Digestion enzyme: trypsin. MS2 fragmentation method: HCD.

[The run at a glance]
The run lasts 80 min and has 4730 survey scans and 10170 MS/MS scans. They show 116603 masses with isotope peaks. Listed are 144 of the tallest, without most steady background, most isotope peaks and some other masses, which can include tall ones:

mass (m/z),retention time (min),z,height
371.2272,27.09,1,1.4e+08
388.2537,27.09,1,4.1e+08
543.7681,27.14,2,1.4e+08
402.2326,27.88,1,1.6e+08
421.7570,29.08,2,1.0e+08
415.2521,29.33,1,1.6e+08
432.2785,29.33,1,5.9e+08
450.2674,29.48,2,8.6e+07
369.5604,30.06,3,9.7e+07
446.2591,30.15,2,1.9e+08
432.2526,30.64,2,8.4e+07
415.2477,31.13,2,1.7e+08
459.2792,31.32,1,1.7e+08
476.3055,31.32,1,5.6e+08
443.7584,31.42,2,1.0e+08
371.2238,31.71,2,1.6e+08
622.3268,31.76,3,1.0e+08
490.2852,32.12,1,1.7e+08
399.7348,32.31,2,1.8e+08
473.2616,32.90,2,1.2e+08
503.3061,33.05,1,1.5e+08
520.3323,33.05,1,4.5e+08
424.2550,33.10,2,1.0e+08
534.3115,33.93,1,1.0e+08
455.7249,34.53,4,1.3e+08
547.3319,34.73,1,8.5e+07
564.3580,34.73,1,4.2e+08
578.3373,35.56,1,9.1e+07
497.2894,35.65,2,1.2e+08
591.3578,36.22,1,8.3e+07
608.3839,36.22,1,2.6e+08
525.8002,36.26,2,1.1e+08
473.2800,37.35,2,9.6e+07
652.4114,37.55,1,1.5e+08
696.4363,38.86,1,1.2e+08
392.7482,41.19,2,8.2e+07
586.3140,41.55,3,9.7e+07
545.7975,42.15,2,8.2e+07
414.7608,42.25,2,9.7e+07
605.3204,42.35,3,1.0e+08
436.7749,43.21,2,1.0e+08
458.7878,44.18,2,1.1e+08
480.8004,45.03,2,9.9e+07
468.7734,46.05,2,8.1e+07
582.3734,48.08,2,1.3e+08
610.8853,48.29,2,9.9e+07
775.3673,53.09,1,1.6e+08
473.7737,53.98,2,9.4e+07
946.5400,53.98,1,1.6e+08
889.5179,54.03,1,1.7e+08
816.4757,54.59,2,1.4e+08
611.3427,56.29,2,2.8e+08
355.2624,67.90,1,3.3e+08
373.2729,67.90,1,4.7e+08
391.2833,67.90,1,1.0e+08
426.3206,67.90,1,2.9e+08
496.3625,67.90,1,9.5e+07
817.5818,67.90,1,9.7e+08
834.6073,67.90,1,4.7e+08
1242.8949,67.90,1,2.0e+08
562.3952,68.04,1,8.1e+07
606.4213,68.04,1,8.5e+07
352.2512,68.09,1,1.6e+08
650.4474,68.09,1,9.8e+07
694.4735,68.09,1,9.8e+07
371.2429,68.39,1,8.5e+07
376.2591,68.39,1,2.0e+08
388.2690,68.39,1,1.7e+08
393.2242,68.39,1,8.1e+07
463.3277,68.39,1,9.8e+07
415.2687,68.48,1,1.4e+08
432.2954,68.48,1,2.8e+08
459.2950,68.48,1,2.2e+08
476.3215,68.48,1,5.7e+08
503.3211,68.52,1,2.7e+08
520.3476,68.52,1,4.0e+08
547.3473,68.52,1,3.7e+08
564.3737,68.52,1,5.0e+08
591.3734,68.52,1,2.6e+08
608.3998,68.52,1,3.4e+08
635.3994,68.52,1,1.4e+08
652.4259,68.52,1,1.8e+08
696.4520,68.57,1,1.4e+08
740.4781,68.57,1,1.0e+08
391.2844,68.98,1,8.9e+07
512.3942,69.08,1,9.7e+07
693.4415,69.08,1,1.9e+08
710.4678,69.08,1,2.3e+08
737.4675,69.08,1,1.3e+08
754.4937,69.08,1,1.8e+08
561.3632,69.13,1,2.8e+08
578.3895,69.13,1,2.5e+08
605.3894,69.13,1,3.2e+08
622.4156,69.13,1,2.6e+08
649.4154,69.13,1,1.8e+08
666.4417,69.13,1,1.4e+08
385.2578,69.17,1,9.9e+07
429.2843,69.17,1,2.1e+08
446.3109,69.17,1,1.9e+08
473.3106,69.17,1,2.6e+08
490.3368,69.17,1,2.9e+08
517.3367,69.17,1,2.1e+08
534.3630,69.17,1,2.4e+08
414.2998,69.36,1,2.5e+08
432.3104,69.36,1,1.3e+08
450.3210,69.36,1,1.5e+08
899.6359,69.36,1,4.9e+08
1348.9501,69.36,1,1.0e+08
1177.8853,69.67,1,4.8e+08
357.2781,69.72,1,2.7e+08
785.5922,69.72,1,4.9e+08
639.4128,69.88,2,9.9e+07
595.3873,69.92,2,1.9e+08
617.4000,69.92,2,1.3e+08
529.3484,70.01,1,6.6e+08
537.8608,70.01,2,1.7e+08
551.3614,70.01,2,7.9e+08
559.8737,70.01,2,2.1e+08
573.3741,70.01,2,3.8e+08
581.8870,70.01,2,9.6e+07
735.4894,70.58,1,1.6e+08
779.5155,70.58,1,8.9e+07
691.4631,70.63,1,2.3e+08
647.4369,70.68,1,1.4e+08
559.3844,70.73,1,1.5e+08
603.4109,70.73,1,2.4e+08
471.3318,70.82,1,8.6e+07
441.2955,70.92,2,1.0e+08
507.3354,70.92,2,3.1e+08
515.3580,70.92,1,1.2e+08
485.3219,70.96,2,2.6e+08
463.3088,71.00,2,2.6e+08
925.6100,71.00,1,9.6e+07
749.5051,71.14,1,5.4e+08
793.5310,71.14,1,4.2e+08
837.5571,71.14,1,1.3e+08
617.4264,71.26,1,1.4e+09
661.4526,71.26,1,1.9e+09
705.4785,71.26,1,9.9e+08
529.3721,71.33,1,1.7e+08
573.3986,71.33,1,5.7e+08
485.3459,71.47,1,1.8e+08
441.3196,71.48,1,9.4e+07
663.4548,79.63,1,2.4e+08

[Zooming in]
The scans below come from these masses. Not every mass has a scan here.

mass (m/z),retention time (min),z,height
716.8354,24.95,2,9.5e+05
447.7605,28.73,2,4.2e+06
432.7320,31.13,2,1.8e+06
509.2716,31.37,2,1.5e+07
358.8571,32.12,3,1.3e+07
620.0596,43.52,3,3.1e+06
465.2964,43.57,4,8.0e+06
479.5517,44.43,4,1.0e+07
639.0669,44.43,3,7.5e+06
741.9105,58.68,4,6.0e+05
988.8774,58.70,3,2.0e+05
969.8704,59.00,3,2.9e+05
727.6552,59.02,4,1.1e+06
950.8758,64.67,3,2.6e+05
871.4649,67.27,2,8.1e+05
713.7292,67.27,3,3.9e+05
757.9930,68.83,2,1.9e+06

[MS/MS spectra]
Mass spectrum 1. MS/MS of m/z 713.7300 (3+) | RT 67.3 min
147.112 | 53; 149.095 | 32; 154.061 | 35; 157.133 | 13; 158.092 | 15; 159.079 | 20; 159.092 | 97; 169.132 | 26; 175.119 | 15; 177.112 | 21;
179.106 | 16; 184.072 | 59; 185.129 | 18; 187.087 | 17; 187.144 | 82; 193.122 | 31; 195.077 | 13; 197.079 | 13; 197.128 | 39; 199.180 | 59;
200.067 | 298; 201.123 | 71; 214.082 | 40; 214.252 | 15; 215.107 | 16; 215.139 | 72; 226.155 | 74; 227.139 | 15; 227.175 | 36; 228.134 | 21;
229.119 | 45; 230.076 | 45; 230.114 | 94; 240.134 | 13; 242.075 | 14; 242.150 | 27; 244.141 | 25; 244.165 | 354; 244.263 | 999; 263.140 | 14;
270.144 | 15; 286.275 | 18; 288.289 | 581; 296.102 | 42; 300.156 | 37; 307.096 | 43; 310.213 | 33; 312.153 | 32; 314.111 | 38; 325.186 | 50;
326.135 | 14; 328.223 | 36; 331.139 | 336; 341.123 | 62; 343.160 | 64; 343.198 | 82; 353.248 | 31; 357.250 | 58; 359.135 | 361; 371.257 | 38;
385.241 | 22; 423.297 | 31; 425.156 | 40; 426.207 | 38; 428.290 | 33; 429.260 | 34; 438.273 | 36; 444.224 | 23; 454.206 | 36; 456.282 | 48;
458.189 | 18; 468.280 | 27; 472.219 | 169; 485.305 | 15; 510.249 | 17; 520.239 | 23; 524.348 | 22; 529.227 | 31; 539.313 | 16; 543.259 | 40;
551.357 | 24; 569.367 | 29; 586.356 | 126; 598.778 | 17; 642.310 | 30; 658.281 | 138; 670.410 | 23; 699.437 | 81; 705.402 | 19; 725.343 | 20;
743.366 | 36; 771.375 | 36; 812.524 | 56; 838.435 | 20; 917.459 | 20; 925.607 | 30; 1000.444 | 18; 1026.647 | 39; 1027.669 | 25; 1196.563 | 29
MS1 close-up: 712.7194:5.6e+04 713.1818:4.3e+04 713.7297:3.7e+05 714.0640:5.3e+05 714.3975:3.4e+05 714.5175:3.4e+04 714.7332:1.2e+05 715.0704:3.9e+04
Match: (+57.02)-DWLADINDITILLTQIPK
Estimated probability: 75%
Also possible: none in contention
Ions assigned: y1 147.11; Imm-W 159.09; y2-H2O 226.16; y2-NH3 227.14; y2 244.17; int. LAD 300.16; int. ITI-H2O 310.21; int. LTQ-H2O 325.19; int. ITI 328.22; a2 331.14; b2-H2O 341.12; int. DIN 343.16; int. LTQ 343.20; y3 357.25; b2 359.14; a3 444.22; b3-H2O 454.21; int. LLTQ 456.28; int. DIND 458.19; y4-NH3 468.28; b3 472.22; y4 485.31; b4 543.26; y5 586.36; b5 658.28; y6 699.44; b6 771.38; y7 812.52; y8 925.61; b8 1000.44; y9 1026.65; b10-H2O 1196.56

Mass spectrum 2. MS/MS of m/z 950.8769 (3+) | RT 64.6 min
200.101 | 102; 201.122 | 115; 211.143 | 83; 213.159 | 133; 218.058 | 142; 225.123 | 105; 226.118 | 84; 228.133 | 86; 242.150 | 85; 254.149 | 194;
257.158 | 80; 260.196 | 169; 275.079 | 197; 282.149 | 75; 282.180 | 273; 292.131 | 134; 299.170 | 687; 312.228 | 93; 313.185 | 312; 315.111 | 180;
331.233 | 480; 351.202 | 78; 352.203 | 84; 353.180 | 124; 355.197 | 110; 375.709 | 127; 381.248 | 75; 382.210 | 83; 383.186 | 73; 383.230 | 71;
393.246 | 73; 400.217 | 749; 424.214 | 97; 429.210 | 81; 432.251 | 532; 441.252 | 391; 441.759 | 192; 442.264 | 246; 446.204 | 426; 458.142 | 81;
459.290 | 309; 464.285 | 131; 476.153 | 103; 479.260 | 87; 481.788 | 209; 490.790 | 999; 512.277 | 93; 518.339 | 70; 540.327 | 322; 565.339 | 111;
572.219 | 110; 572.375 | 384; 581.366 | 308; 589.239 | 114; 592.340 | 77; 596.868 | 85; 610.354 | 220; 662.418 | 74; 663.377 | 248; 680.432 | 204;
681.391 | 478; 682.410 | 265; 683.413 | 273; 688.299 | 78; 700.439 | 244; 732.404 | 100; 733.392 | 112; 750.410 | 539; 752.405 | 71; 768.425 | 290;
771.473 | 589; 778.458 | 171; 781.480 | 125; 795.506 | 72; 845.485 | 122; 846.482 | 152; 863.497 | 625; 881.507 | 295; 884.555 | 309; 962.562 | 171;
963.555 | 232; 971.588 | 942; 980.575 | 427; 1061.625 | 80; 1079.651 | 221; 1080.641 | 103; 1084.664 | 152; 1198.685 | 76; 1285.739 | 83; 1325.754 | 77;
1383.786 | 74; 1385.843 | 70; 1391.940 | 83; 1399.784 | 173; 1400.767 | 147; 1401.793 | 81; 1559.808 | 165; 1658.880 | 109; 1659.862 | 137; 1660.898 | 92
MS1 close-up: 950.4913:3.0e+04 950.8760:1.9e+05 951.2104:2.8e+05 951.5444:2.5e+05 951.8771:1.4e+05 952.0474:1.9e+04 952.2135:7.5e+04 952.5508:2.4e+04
Match: (+57.02)-LQTPLASLVVIVC(+57.02)GGSNISLAQLQALK
Estimated probability: 60%
Also possible: none in contention
Ions assigned: int. AQ 200.10; int. SL 201.12; int. PL 211.14; int. LV 213.16; int. C(+57.02)G 218.06; int. NI 228.13; int. QL 242.15; y2 260.20; int. C(+57.02)GG 275.08; b2-NH3 282.15; int. PLA 282.18; b2 299.17; int. LVV 312.23; int. LAQ 313.19; y3 331.23; b3-H2O 382.21; b3-NH3 383.19; int. TPLA 383.23; b3 400.22; y4-NH3 442.26; y4 459.29; b4-H2O 479.26; y5 572.38; int. PLASLV 581.37; b5-H2O 592.34; b5 610.35; b6-H2O 663.38; b6 681.39; y6-NH3 683.41; y6 700.44; b7-H2O 750.41; b7 768.43; y7 771.47; b8-H2O 863.50; b8 881.51; y8 884.56; b9-H2O 962.56; b9-NH3 963.56; y9 971.59; b9 980.58; b10-H2O 1061.63; b10 1079.65; y10 1084.66; y12 1285.74; y13-NH3 1325.75; y14 1399.78; y15 1559.81; y16 1658.88

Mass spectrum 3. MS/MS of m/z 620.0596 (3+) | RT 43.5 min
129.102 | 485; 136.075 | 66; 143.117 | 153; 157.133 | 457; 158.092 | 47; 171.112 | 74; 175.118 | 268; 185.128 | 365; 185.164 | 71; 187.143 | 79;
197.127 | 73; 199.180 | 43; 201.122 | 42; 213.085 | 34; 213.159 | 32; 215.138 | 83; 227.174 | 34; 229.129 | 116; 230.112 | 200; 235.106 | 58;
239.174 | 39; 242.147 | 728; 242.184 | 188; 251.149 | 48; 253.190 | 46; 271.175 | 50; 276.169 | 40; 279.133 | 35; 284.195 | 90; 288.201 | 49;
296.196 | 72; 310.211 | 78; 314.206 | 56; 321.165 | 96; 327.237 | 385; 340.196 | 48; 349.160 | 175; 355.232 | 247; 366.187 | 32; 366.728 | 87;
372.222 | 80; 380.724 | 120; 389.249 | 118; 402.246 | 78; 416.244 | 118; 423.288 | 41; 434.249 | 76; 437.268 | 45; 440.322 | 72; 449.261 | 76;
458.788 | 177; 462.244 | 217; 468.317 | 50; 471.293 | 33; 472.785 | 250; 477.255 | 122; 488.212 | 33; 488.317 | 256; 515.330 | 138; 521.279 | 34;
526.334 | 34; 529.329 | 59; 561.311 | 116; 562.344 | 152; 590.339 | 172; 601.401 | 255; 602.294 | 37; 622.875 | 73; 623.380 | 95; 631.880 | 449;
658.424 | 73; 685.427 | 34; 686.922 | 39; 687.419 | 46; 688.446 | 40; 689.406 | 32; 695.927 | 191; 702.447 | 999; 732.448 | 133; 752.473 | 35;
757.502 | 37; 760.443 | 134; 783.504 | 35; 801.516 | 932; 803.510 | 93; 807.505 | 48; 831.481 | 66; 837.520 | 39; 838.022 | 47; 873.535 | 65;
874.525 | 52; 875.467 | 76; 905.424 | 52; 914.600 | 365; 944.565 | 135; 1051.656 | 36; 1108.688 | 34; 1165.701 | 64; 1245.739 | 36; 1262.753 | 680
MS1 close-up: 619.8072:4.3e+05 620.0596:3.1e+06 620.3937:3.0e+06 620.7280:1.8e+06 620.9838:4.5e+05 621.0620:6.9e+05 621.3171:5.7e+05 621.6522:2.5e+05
Match: LAGLLKPGGHLVTLVTLR
Estimated probability: 99%
Also possible: none in contention
Ions assigned: int. GL-CO 143.12; a2 157.13; y1-NH3 158.09; int. GL 171.11; y1 175.12; b2 185.13; int. LV-CO 185.16; int. TL-CO 187.14; int. TL-H2O 197.13; int. LL-CO 199.18; int. VT 201.12; int. LV 213.16; int. TL 215.14; int. LL 227.17; b3 242.15; int. LK 242.18; int. HL 251.15; y2-NH3 271.18; int. GLL 284.20; y2 288.20; int. LVT-H2O 296.20; int. LVT 314.21; a4 327.24; int. KPGG 340.20; int. PGGH 349.16; b4 355.23; y3-NH3 372.22; y3 389.25; a5 440.32; int. PGGHL 462.24; b5 468.32; y4-NH3 471.29; b10++ 472.79; y4 488.32; y9++ 526.33; b11++ 529.33; int. PGGHLV 561.31; y5 601.40; y12-H2O++ 622.88; y12-H2O++ M+1 623.38; y12++ 631.88; y6-NH3 685.43; y13-H2O++ 686.92; y13-NH3++ 687.42; y13++ 695.93; y6 702.45; y14++ 752.47; y7-H2O 783.50; y7 801.52; b9 807.51; y16++ 837.52; y16++ M+1 838.02; y8 914.60; b10 944.57; y9 1051.66; y10 1108.69; y11 1165.70; y12 1262.75

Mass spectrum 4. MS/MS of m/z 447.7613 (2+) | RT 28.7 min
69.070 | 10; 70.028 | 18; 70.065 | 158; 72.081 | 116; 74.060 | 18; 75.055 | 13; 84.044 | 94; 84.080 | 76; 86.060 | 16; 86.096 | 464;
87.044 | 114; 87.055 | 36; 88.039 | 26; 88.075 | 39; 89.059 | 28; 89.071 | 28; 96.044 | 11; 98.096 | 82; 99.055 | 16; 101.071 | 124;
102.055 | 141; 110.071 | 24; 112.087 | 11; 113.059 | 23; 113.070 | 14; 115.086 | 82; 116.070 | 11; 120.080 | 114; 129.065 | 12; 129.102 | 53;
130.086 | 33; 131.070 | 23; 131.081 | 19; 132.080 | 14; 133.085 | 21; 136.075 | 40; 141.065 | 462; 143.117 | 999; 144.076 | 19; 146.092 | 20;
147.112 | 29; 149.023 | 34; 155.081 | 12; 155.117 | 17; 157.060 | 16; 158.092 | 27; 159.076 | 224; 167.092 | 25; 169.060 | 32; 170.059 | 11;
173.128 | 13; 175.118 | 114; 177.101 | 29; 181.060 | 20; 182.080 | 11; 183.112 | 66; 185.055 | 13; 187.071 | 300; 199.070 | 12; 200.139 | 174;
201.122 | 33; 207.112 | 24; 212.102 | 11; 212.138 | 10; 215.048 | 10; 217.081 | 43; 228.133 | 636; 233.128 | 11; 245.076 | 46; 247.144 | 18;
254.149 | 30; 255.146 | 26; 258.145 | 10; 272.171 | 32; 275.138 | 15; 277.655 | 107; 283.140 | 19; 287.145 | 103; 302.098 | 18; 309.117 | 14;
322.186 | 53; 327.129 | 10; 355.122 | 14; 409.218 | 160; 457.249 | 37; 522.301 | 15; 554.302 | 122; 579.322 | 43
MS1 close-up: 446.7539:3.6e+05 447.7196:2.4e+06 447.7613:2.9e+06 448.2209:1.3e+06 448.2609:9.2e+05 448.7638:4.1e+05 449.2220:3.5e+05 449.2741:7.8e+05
Match: (+57.02)-LGLPGQPR
Estimated probability: 35%
Also possible: none in contention
Ions assigned: Imm-P 70.07; Imm-Q-NH3 84.04; Imm-L/I 86.10; Imm-Q 101.07; Imm-R-NH3 112.09; a1 143.12; int. PG 155.08; y1-NH3 158.09; y1 175.12; a2 200.14; b2 228.13; y2-NH3 255.15; y2 272.17; y5++ 277.66; int. PGQ 283.14; y4 457.25; y5 554.30

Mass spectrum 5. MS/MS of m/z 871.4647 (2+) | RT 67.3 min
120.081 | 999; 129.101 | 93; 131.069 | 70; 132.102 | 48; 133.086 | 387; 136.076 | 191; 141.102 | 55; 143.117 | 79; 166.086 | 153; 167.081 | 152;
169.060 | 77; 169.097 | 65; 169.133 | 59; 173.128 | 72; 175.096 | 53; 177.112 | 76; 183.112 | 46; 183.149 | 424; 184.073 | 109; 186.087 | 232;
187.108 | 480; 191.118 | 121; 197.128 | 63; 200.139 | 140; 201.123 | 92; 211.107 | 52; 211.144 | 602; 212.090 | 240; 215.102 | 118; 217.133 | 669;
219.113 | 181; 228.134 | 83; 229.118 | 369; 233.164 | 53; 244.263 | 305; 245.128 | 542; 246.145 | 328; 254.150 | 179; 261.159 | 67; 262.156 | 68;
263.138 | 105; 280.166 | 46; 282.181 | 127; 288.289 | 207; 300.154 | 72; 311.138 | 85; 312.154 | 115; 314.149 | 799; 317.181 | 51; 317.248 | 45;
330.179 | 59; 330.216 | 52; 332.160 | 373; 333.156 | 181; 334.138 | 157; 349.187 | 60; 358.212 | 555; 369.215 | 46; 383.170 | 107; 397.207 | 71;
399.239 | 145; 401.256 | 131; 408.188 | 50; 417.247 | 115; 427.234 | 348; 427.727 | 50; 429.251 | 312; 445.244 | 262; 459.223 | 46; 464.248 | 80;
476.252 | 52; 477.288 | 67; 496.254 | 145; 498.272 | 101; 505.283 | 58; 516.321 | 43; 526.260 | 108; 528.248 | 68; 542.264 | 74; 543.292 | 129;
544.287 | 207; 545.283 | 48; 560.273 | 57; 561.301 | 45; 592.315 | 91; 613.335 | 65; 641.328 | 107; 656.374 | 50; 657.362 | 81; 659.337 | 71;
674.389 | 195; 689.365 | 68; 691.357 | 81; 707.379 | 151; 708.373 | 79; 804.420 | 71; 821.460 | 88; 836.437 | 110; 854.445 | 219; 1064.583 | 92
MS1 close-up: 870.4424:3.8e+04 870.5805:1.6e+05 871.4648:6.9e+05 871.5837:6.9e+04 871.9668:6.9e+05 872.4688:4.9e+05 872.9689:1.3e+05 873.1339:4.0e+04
Match: DVPFSIVYFPLFANL
Estimated probability: 99%
Also possible: none in contention
Ions assigned: Imm-F 120.08; y1 132.10; Imm-Y 136.08; a2 187.11; b2 215.10; y2-H2O 228.13; y2-NH3 229.12; y2 246.15; y3-NH3 300.15; b3 312.15; int. PFS-H2O 314.15; y3 317.18; int. PFS 332.16; int. FAN 333.16; int. FPL 358.21; int. YFP 408.19; int. PLFA 429.25; int. PFSI 445.24; b4 459.22; y4 464.25; int. FPLF 505.28; b5-H2O 528.25; int. PLFAN 543.29; b6-H2O 641.33; y6-NH3 657.36; b6 659.34; y6 674.39; int. PFSIVY 707.38; y7-NH3 804.42; y7 821.46

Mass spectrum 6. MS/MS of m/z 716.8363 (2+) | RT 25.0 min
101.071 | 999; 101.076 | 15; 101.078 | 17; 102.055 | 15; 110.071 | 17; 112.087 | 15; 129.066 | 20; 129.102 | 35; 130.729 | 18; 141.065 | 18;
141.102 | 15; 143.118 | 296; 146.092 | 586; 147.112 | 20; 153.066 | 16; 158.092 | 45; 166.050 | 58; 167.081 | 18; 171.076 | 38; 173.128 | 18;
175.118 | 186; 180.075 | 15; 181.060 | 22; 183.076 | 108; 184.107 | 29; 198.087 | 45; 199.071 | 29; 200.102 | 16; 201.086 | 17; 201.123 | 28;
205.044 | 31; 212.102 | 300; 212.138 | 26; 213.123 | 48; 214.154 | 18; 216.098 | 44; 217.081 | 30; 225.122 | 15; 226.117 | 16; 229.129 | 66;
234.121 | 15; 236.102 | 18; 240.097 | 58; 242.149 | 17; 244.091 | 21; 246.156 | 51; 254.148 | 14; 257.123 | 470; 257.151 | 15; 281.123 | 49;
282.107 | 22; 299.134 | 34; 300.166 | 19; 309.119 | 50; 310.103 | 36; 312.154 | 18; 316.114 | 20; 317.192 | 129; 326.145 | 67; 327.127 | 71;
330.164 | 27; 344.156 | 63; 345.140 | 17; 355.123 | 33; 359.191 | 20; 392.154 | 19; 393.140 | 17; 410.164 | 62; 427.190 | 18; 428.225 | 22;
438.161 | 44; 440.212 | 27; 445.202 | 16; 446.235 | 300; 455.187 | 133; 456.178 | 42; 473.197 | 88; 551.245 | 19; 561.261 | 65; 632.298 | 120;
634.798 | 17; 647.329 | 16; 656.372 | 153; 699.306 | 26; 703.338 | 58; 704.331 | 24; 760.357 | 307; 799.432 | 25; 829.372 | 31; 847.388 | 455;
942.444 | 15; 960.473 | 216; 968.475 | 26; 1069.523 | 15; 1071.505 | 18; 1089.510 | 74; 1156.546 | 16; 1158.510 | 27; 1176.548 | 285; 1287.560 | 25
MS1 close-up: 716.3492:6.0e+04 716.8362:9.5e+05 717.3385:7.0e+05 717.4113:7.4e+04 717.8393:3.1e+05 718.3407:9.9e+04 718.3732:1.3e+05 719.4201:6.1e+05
Match: (+57.02)-AQSELSGAADEAAR
Estimated probability: 90%
Also possible: none in contention
Ions assigned: a1 101.07; Imm-E 102.06; Imm-R-NH3 112.09; b1 129.07; y1-NH3 158.09; int. LS-CO 173.13; y1 175.12; int. EA-H2O 183.08; int. QS-H2O 198.09; int. SE-H2O 199.07; int. GAA 200.10; int. EA 201.09; int. LS 201.12; int. QS 216.10; int. SE 217.08; a2 229.13; b2-NH3 240.10; y2 246.16; b2 257.12; y3-NH3 300.17; int. SEL-H2O 312.15; int. ADE 316.11; y3 317.19; b3-H2O 326.15; b3-NH3 327.13; int. SEL 330.16; b3 344.16; int. QSE 345.14; y4-H2O 428.23; a4 445.20; y4 446.24; b4-H2O 455.19; b4 473.20; y5 561.26; y6 632.30; y7 703.34; y8 760.36; y9-H2O 829.37; y9 847.39; y10 960.47; y11-H2O 1071.51; y11 1089.51; y12 1176.55

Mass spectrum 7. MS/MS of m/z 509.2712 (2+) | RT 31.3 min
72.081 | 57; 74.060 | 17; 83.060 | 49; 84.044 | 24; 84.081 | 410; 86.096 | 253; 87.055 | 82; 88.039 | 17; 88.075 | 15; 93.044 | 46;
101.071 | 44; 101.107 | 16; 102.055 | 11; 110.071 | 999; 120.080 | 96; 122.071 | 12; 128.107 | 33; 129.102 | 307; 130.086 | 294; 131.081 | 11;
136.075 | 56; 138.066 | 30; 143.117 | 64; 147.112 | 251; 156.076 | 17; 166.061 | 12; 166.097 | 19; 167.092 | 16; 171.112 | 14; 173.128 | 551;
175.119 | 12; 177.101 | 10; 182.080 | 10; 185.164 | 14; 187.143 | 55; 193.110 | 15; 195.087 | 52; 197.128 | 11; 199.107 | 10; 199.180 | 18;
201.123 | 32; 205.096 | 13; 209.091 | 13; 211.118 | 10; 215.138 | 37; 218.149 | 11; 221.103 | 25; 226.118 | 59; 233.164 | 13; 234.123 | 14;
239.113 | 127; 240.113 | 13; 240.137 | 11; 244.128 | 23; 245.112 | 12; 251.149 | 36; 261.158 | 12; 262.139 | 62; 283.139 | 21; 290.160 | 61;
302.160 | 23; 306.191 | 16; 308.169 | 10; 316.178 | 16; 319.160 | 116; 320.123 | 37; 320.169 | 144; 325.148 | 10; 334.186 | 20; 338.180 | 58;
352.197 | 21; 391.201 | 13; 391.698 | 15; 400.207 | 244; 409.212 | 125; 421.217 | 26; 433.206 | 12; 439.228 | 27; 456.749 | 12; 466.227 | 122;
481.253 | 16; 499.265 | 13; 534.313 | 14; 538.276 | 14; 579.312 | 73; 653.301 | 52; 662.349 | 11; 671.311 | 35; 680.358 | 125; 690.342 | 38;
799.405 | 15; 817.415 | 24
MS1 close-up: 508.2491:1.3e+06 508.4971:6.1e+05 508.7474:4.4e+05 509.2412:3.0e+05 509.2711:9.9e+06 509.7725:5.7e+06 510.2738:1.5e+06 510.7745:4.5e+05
Match: SLHTLFGDK
Estimated probability: 99%
Also possible: none in contention
Ions assigned: Imm-T 74.06; Imm-K-NH3 84.08; Imm-L/I 86.10; Imm-D 88.04; Imm-K 101.11; Imm-H 110.07; Imm-F 120.08; y1-H2O 129.10; y1-NH3 130.09; y1 147.11; a2 173.13; int. FG-CO 177.10; int. TL-CO 187.14; int. TL-H2O 197.13; b2 201.12; int. FG 205.10; int. HT-CO 211.12; int. TL 215.14; int. HT-H2O 221.10; int. LF-CO 233.16; int. HT 239.11; y2-H2O 244.13; y2-NH3 245.11; int. LH 251.15; int. LF 261.16; y2 262.14; y5++ 290.16; y3 319.16; int. FGD 320.12; b3-H2O 320.17; int. LHT-H2O 334.19; b3 338.18; int. LHT 352.20; y7-H2O++ 400.21; y7++ 409.21; b4-H2O 421.22; int. LFGD 433.21; b4 439.23; y8-H2O++ 456.75; y4 466.23; int. HTLF 499.27; y5 579.31; y6-H2O 662.35; y6 680.36; y7-H2O 799.41; y7 817.42

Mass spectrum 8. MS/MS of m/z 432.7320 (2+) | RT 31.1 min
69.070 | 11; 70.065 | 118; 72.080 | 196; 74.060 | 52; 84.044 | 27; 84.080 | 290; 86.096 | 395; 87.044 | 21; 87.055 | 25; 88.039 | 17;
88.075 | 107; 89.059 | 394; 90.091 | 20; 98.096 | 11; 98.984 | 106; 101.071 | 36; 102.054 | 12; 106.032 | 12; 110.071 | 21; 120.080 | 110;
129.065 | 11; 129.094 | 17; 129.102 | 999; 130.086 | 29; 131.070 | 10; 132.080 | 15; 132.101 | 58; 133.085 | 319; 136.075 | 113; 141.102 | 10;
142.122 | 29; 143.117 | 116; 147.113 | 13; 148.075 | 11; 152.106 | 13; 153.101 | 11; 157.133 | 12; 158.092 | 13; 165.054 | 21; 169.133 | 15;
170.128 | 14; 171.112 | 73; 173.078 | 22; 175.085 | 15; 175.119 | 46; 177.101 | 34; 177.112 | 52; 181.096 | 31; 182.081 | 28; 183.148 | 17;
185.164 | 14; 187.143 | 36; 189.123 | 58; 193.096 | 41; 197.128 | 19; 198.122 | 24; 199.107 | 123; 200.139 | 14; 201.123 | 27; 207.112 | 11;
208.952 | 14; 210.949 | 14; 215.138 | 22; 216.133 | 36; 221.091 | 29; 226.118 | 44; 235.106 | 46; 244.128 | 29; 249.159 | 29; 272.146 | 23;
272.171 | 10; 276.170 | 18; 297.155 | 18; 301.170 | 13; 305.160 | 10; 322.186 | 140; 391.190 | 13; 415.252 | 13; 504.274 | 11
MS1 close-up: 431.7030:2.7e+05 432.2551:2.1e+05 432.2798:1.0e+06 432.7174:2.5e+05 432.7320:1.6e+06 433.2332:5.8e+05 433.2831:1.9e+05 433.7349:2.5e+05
Match: no reliable match

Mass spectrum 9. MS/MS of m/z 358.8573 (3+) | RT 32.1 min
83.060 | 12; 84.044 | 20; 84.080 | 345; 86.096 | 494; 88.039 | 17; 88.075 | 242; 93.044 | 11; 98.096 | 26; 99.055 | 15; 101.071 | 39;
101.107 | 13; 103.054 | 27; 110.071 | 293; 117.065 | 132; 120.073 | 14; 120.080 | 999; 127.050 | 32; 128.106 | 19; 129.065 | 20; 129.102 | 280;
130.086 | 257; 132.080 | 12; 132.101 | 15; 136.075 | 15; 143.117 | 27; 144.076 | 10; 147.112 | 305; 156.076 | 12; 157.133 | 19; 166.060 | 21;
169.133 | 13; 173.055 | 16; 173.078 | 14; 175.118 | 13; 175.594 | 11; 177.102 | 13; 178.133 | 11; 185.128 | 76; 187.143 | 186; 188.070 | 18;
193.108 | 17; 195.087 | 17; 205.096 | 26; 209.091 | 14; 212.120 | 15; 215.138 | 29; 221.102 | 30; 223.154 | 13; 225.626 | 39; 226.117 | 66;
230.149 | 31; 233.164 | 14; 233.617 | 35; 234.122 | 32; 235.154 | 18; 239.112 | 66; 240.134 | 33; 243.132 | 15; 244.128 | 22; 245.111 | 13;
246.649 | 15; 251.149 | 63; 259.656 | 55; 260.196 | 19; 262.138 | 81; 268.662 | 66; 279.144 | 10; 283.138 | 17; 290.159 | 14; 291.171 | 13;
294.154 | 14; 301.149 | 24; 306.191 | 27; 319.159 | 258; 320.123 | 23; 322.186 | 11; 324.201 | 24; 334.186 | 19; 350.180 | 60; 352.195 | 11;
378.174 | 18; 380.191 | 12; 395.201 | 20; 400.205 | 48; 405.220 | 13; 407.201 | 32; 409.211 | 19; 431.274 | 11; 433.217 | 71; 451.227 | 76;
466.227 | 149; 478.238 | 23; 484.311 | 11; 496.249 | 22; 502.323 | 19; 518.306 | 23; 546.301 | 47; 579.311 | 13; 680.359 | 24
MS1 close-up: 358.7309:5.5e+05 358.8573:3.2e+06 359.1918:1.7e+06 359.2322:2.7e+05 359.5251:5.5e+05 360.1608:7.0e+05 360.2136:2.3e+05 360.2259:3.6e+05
Against scan 7, the neutral mass is about 57.02 Da heavier. The peaks in common include scan 7's y1, y2, y3, y4, y5, y5++, y6 and y7++. Shifted by that mass: that scan's b3 to 395.20, b4 to 496.25.
Match: (+57.02)-SLHTLFGDK
Estimated probability: 70%
Also possible: none in contention
Ions assigned: Imm-K-NH3 84.08; Imm-L/I 86.10; Imm-D 88.04; Imm-K 101.11; Imm-H 110.07; a1 117.07; Imm-F 120.08; y1-H2O 129.10; y1-NH3 130.09; y1 147.11; int. GD 173.06; int. FG-CO 177.10; int. TL-CO 187.14; int. FG 205.10; int. TL 215.14; int. HT-H2O 221.10; int. LH-CO 223.15; a2 230.15; y4++ 233.62; int. HT 239.11; b2-H2O 240.13; y2-H2O 244.13; y2-NH3 245.11; int. LH 251.15; y2 262.14; y5++ 290.16; y3-H2O 301.15; y3 319.16; int. FGD 320.12; int. LHT-H2O 334.19; int. LHT 352.20; b3 395.20; y7-H2O++ 400.21; y7++ 409.21; y4 466.23; b4-H2O 478.24; b4 496.25; y5 579.31; y6 680.36

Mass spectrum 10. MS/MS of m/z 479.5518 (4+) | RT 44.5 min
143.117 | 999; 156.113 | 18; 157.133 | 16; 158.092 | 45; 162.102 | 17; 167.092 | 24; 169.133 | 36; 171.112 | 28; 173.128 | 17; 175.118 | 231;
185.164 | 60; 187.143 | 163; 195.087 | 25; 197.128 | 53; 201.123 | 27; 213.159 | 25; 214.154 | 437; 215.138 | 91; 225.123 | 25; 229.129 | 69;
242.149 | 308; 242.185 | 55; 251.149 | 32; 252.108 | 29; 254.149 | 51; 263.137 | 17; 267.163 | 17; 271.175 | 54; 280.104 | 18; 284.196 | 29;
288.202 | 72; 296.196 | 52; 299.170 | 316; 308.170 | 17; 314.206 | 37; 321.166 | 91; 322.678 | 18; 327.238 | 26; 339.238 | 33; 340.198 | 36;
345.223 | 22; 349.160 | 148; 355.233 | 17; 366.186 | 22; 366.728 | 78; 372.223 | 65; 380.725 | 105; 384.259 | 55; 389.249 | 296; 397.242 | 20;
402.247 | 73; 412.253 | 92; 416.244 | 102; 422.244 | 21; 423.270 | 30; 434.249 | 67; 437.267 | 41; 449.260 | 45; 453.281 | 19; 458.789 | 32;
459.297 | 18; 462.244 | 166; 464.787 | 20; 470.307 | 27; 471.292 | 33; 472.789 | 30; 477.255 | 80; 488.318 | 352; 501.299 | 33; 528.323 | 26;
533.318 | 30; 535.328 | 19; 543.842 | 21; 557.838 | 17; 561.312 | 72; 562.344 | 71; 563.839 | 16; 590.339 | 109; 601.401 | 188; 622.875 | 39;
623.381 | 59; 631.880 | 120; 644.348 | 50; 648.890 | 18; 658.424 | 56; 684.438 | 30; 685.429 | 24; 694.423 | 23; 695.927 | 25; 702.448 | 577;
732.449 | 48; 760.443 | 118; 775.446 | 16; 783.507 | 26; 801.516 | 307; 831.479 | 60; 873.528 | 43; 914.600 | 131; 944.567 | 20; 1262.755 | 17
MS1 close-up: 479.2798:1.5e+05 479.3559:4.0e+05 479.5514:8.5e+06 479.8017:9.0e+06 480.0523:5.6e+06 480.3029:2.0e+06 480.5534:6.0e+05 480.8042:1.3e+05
Compared with scan 3, the neutral mass is about 57.02 Da heavier. Shared peaks include that scan's y4, y5, y6, y7, y8, y12, y12++ and y13++. Shifted by that mass, divided by the ion's charge: scan 3's b2 to 242.15, b3 to 299.17, b4 to 412.25, b10++ to 501.30, b11++ to 557.84.
Match: (+57.02)-LAGLLKPGGHLVTLVTLR
Estimated probability: 85%
Also possible: none in contention
Ions assigned: a1 143.12; y1-NH3 158.09; int. GH-CO 167.09; b1 171.11; int. VT-CO 173.13; y1 175.12; int. LV-CO 185.16; int. TL-CO 187.14; int. GH 195.09; int. TL-H2O 197.13; int. VT 201.12; int. LV 213.16; a2 214.15; int. TL 215.14; b2 242.15; int. LK 242.19; int. HL 251.15; int. GGH 252.11; a3 271.18; int. GLL 284.20; y2 288.20; int. LVT-H2O 296.20; b3 299.17; int. GHL 308.17; int. LVT 314.21; int. LKP 339.24; int. KPGG 340.20; int. PGGH 349.16; int. AGLL 355.23; a4 384.26; y3 389.25; b4 412.25; int. PGGHL 462.24; y4-H2O 470.31; y4-NH3 471.29; y4 488.32; b10++ 501.30; b11++ 557.84; int. PGGHLV 561.31; y5 601.40; y12-H2O++ 622.88; y12-H2O++ M+1 623.38; y12++ 631.88; b13-H2O++ 648.89; y6-H2O 684.44; y6-NH3 685.43; y13++ 695.93; y6 702.45; y7-H2O 783.51; y7 801.52; y8 914.60; y12 1262.76

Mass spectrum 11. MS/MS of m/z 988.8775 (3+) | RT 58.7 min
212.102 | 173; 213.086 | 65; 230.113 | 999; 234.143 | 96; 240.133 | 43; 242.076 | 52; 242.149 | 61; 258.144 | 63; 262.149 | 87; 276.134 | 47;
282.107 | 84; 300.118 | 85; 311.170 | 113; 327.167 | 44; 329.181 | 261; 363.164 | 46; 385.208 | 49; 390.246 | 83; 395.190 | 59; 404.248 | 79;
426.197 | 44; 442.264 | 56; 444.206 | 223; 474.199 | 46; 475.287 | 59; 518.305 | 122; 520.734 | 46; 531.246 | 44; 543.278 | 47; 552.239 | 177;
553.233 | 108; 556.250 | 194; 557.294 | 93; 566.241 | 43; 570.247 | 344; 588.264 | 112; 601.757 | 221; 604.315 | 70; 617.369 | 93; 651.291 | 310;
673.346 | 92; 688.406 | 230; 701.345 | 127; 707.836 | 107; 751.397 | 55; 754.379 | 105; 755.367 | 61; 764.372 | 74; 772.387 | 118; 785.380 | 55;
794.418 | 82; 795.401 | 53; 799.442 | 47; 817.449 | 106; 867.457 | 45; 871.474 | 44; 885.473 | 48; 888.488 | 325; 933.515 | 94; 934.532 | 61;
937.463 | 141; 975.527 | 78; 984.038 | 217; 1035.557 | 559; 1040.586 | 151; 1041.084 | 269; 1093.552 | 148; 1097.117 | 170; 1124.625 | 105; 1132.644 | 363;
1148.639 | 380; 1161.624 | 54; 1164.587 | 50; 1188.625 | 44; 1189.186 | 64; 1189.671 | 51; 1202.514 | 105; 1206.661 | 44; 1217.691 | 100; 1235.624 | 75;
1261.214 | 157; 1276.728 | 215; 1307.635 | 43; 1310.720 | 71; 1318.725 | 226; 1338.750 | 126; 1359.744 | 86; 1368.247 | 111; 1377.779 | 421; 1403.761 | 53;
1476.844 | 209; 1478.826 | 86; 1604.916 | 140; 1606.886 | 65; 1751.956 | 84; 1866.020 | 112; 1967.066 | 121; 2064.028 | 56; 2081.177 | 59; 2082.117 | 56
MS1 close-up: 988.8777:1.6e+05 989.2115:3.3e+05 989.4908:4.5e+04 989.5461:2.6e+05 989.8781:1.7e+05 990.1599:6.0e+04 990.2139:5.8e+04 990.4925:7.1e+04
Match: (+57.02)-TAVDSGIALLTNFQVTKLFAEAVQKSR
Estimated probability: 85%
Also possible: none in contention
Ions assigned: b2-H2O 212.10; b2 230.11; int. SGI-H2O 240.13; int. GIA 242.15; int. SGI 258.14; y2 262.15; int. FQ 276.13; b3-H2O 311.17; b3 329.18; int. TNF 363.16; y3 390.25; b4-H2O 426.20; int. LLTN 442.26; b4 444.21; y4 518.31; b5 531.25; b6-H2O 570.25; b6 588.26; y5 617.37; a7 673.35; y6 688.41; b7 701.35; b8-H2O 754.38; b8 772.39; y7-H2O 799.44; y7 817.45; b9-H2O 867.46; y8-NH3 871.47; b9 885.47; y8 888.49; y16++ 933.52; y17-NH3++ 975.53; y17++ 984.04; y9 1035.56; y18++ 1040.59; y18++ M+1 1041.08; y19++ 1097.12; y20++ 1132.64; y10 1148.64; y21++ 1189.19; y22++ 1217.69; y23++ 1261.21; y11 1276.73; y24++ 1318.73; y25-NH3++ 1359.74; y25++ 1368.25; y12 1377.78; y26++ 1403.76; y13 1476.84; y14 1604.92; y15 1751.96; y16 1866.02; y17 1967.07

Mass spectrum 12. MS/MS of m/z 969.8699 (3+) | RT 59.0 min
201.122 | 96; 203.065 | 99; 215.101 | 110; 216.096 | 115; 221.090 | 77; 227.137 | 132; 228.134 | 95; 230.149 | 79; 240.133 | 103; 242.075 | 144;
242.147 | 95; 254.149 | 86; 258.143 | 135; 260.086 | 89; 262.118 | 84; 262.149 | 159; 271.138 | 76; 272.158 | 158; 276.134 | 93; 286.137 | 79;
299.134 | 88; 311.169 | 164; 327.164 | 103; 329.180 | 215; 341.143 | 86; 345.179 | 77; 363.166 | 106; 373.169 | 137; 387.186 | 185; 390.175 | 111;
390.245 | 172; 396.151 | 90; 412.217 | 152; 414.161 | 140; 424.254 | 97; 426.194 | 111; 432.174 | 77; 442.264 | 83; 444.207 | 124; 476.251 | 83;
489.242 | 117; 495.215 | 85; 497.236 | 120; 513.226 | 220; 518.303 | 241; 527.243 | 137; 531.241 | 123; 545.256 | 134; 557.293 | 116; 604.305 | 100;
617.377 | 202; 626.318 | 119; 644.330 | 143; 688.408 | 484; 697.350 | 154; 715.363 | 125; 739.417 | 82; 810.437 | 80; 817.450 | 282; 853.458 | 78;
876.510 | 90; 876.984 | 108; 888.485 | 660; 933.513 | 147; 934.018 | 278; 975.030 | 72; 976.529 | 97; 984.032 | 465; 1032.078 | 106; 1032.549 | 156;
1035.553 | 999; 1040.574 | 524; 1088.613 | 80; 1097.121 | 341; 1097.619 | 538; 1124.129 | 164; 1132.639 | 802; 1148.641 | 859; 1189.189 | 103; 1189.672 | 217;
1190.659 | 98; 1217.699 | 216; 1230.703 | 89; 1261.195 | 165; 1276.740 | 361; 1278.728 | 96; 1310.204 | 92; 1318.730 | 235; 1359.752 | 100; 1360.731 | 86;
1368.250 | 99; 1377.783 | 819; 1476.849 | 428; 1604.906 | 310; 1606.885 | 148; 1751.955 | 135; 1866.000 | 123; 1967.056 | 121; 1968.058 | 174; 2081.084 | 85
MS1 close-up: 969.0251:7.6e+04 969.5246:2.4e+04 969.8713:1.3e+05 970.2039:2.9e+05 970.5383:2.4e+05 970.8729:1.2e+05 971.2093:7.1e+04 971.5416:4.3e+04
Compared with scan 11, this peptide measures about 57.02 Da lighter. The peaks in common include scan 11's y18++, y19++, y20++, y21++, y22++, y23++, y24++ and y25++. Shifted by that mass: that scan's b3 to 272.16, b4 to 387.19, b6 to 531.24, b7 to 644.33, b8 to 715.36.
Match: TAVDSGIALLTNFQVTKLFAEAVQKSR
Estimated probability: 99%
Also possible: none in contention
Ions assigned: int. VT 201.12; int. DS 203.07; int. VD 215.10; int. TN 216.10; int. QV 228.13; int. TK 230.15; int. SGI-H2O 240.13; int. DSG-H2O 242.08; int. GIA 242.15; b3-H2O 254.15; int. SGI 258.14; int. DSG 260.09; int. NF 262.12; y2 262.15; b3 272.16; int. FQ 276.13; int. AVD 286.14; int. LTN-H2O 311.17; int. LTN 329.18; int. TNF 363.17; int. AVDS 373.17; b4 387.19; int. NFQ 390.18; y3 390.25; int. LLTN 442.26; int. LTNF 476.25; int. NFQV 489.24; b6-H2O 513.23; y4 518.30; b6 531.24; y5 617.38; b7-H2O 626.32; b7 644.33; y6 688.41; b8-H2O 697.35; b8 715.36; b9-H2O 810.44; y7 817.45; y8 888.49; y16++ 933.51; y16++ M+1 934.02; y17-H2O++ 975.03; y17++ 984.03; y18-NH3++ 1032.08; y9 1035.55; y18++ 1040.57; y19-NH3++ 1088.61; y19++ 1097.12; y19++ M+1 1097.62; y20-NH3++ 1124.13; y20++ 1132.64; y10 1148.64; y21++ 1189.19; y22++ 1217.70; y23++ 1261.20; y11 1276.74; y24-NH3++ 1310.20; y24++ 1318.73; y12-H2O 1359.75; y25++ 1368.25; y12 1377.78; y13 1476.85; y14 1604.91; y15 1751.96; y16 1866.00; y17 1967.06; y17 M+1 1968.06

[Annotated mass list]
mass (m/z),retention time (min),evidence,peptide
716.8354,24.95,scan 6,(+57.02)-AQSELSGAADEAAR
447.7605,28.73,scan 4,(+57.02)-LGLPGQPR (only a guess)
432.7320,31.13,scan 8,unknown
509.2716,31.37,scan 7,SLHTLFGDK
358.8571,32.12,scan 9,(+57.02)-SLHTLFGDK (uncertain)
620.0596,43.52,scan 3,LAGLLKPGGHLVTLVTLR
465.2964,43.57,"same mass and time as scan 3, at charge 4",LAGLLKPGGHLVTLVTLR
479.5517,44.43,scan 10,(+57.02)-LAGLLKPGGHLVTLVTLR
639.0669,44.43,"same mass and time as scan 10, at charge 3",(+57.02)-LAGLLKPGGHLVTLVTLR
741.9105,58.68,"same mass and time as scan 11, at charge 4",(+57.02)-TAVDSGIALLTNFQVTKLFAEAVQKSR
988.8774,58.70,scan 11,(+57.02)-TAVDSGIALLTNFQVTKLFAEAVQKSR
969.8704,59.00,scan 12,TAVDSGIALLTNFQVTKLFAEAVQKSR
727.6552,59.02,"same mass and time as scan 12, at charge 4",TAVDSGIALLTNFQVTKLFAEAVQKSR
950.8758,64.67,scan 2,(+57.02)-LQTPLASLVVIVC(+57.02)GGSNISLAQLQALK (uncertain)
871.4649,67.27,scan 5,DVPFSIVYFPLFANL
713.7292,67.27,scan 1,(+57.02)-DWLADINDITILLTQIPK (uncertain)
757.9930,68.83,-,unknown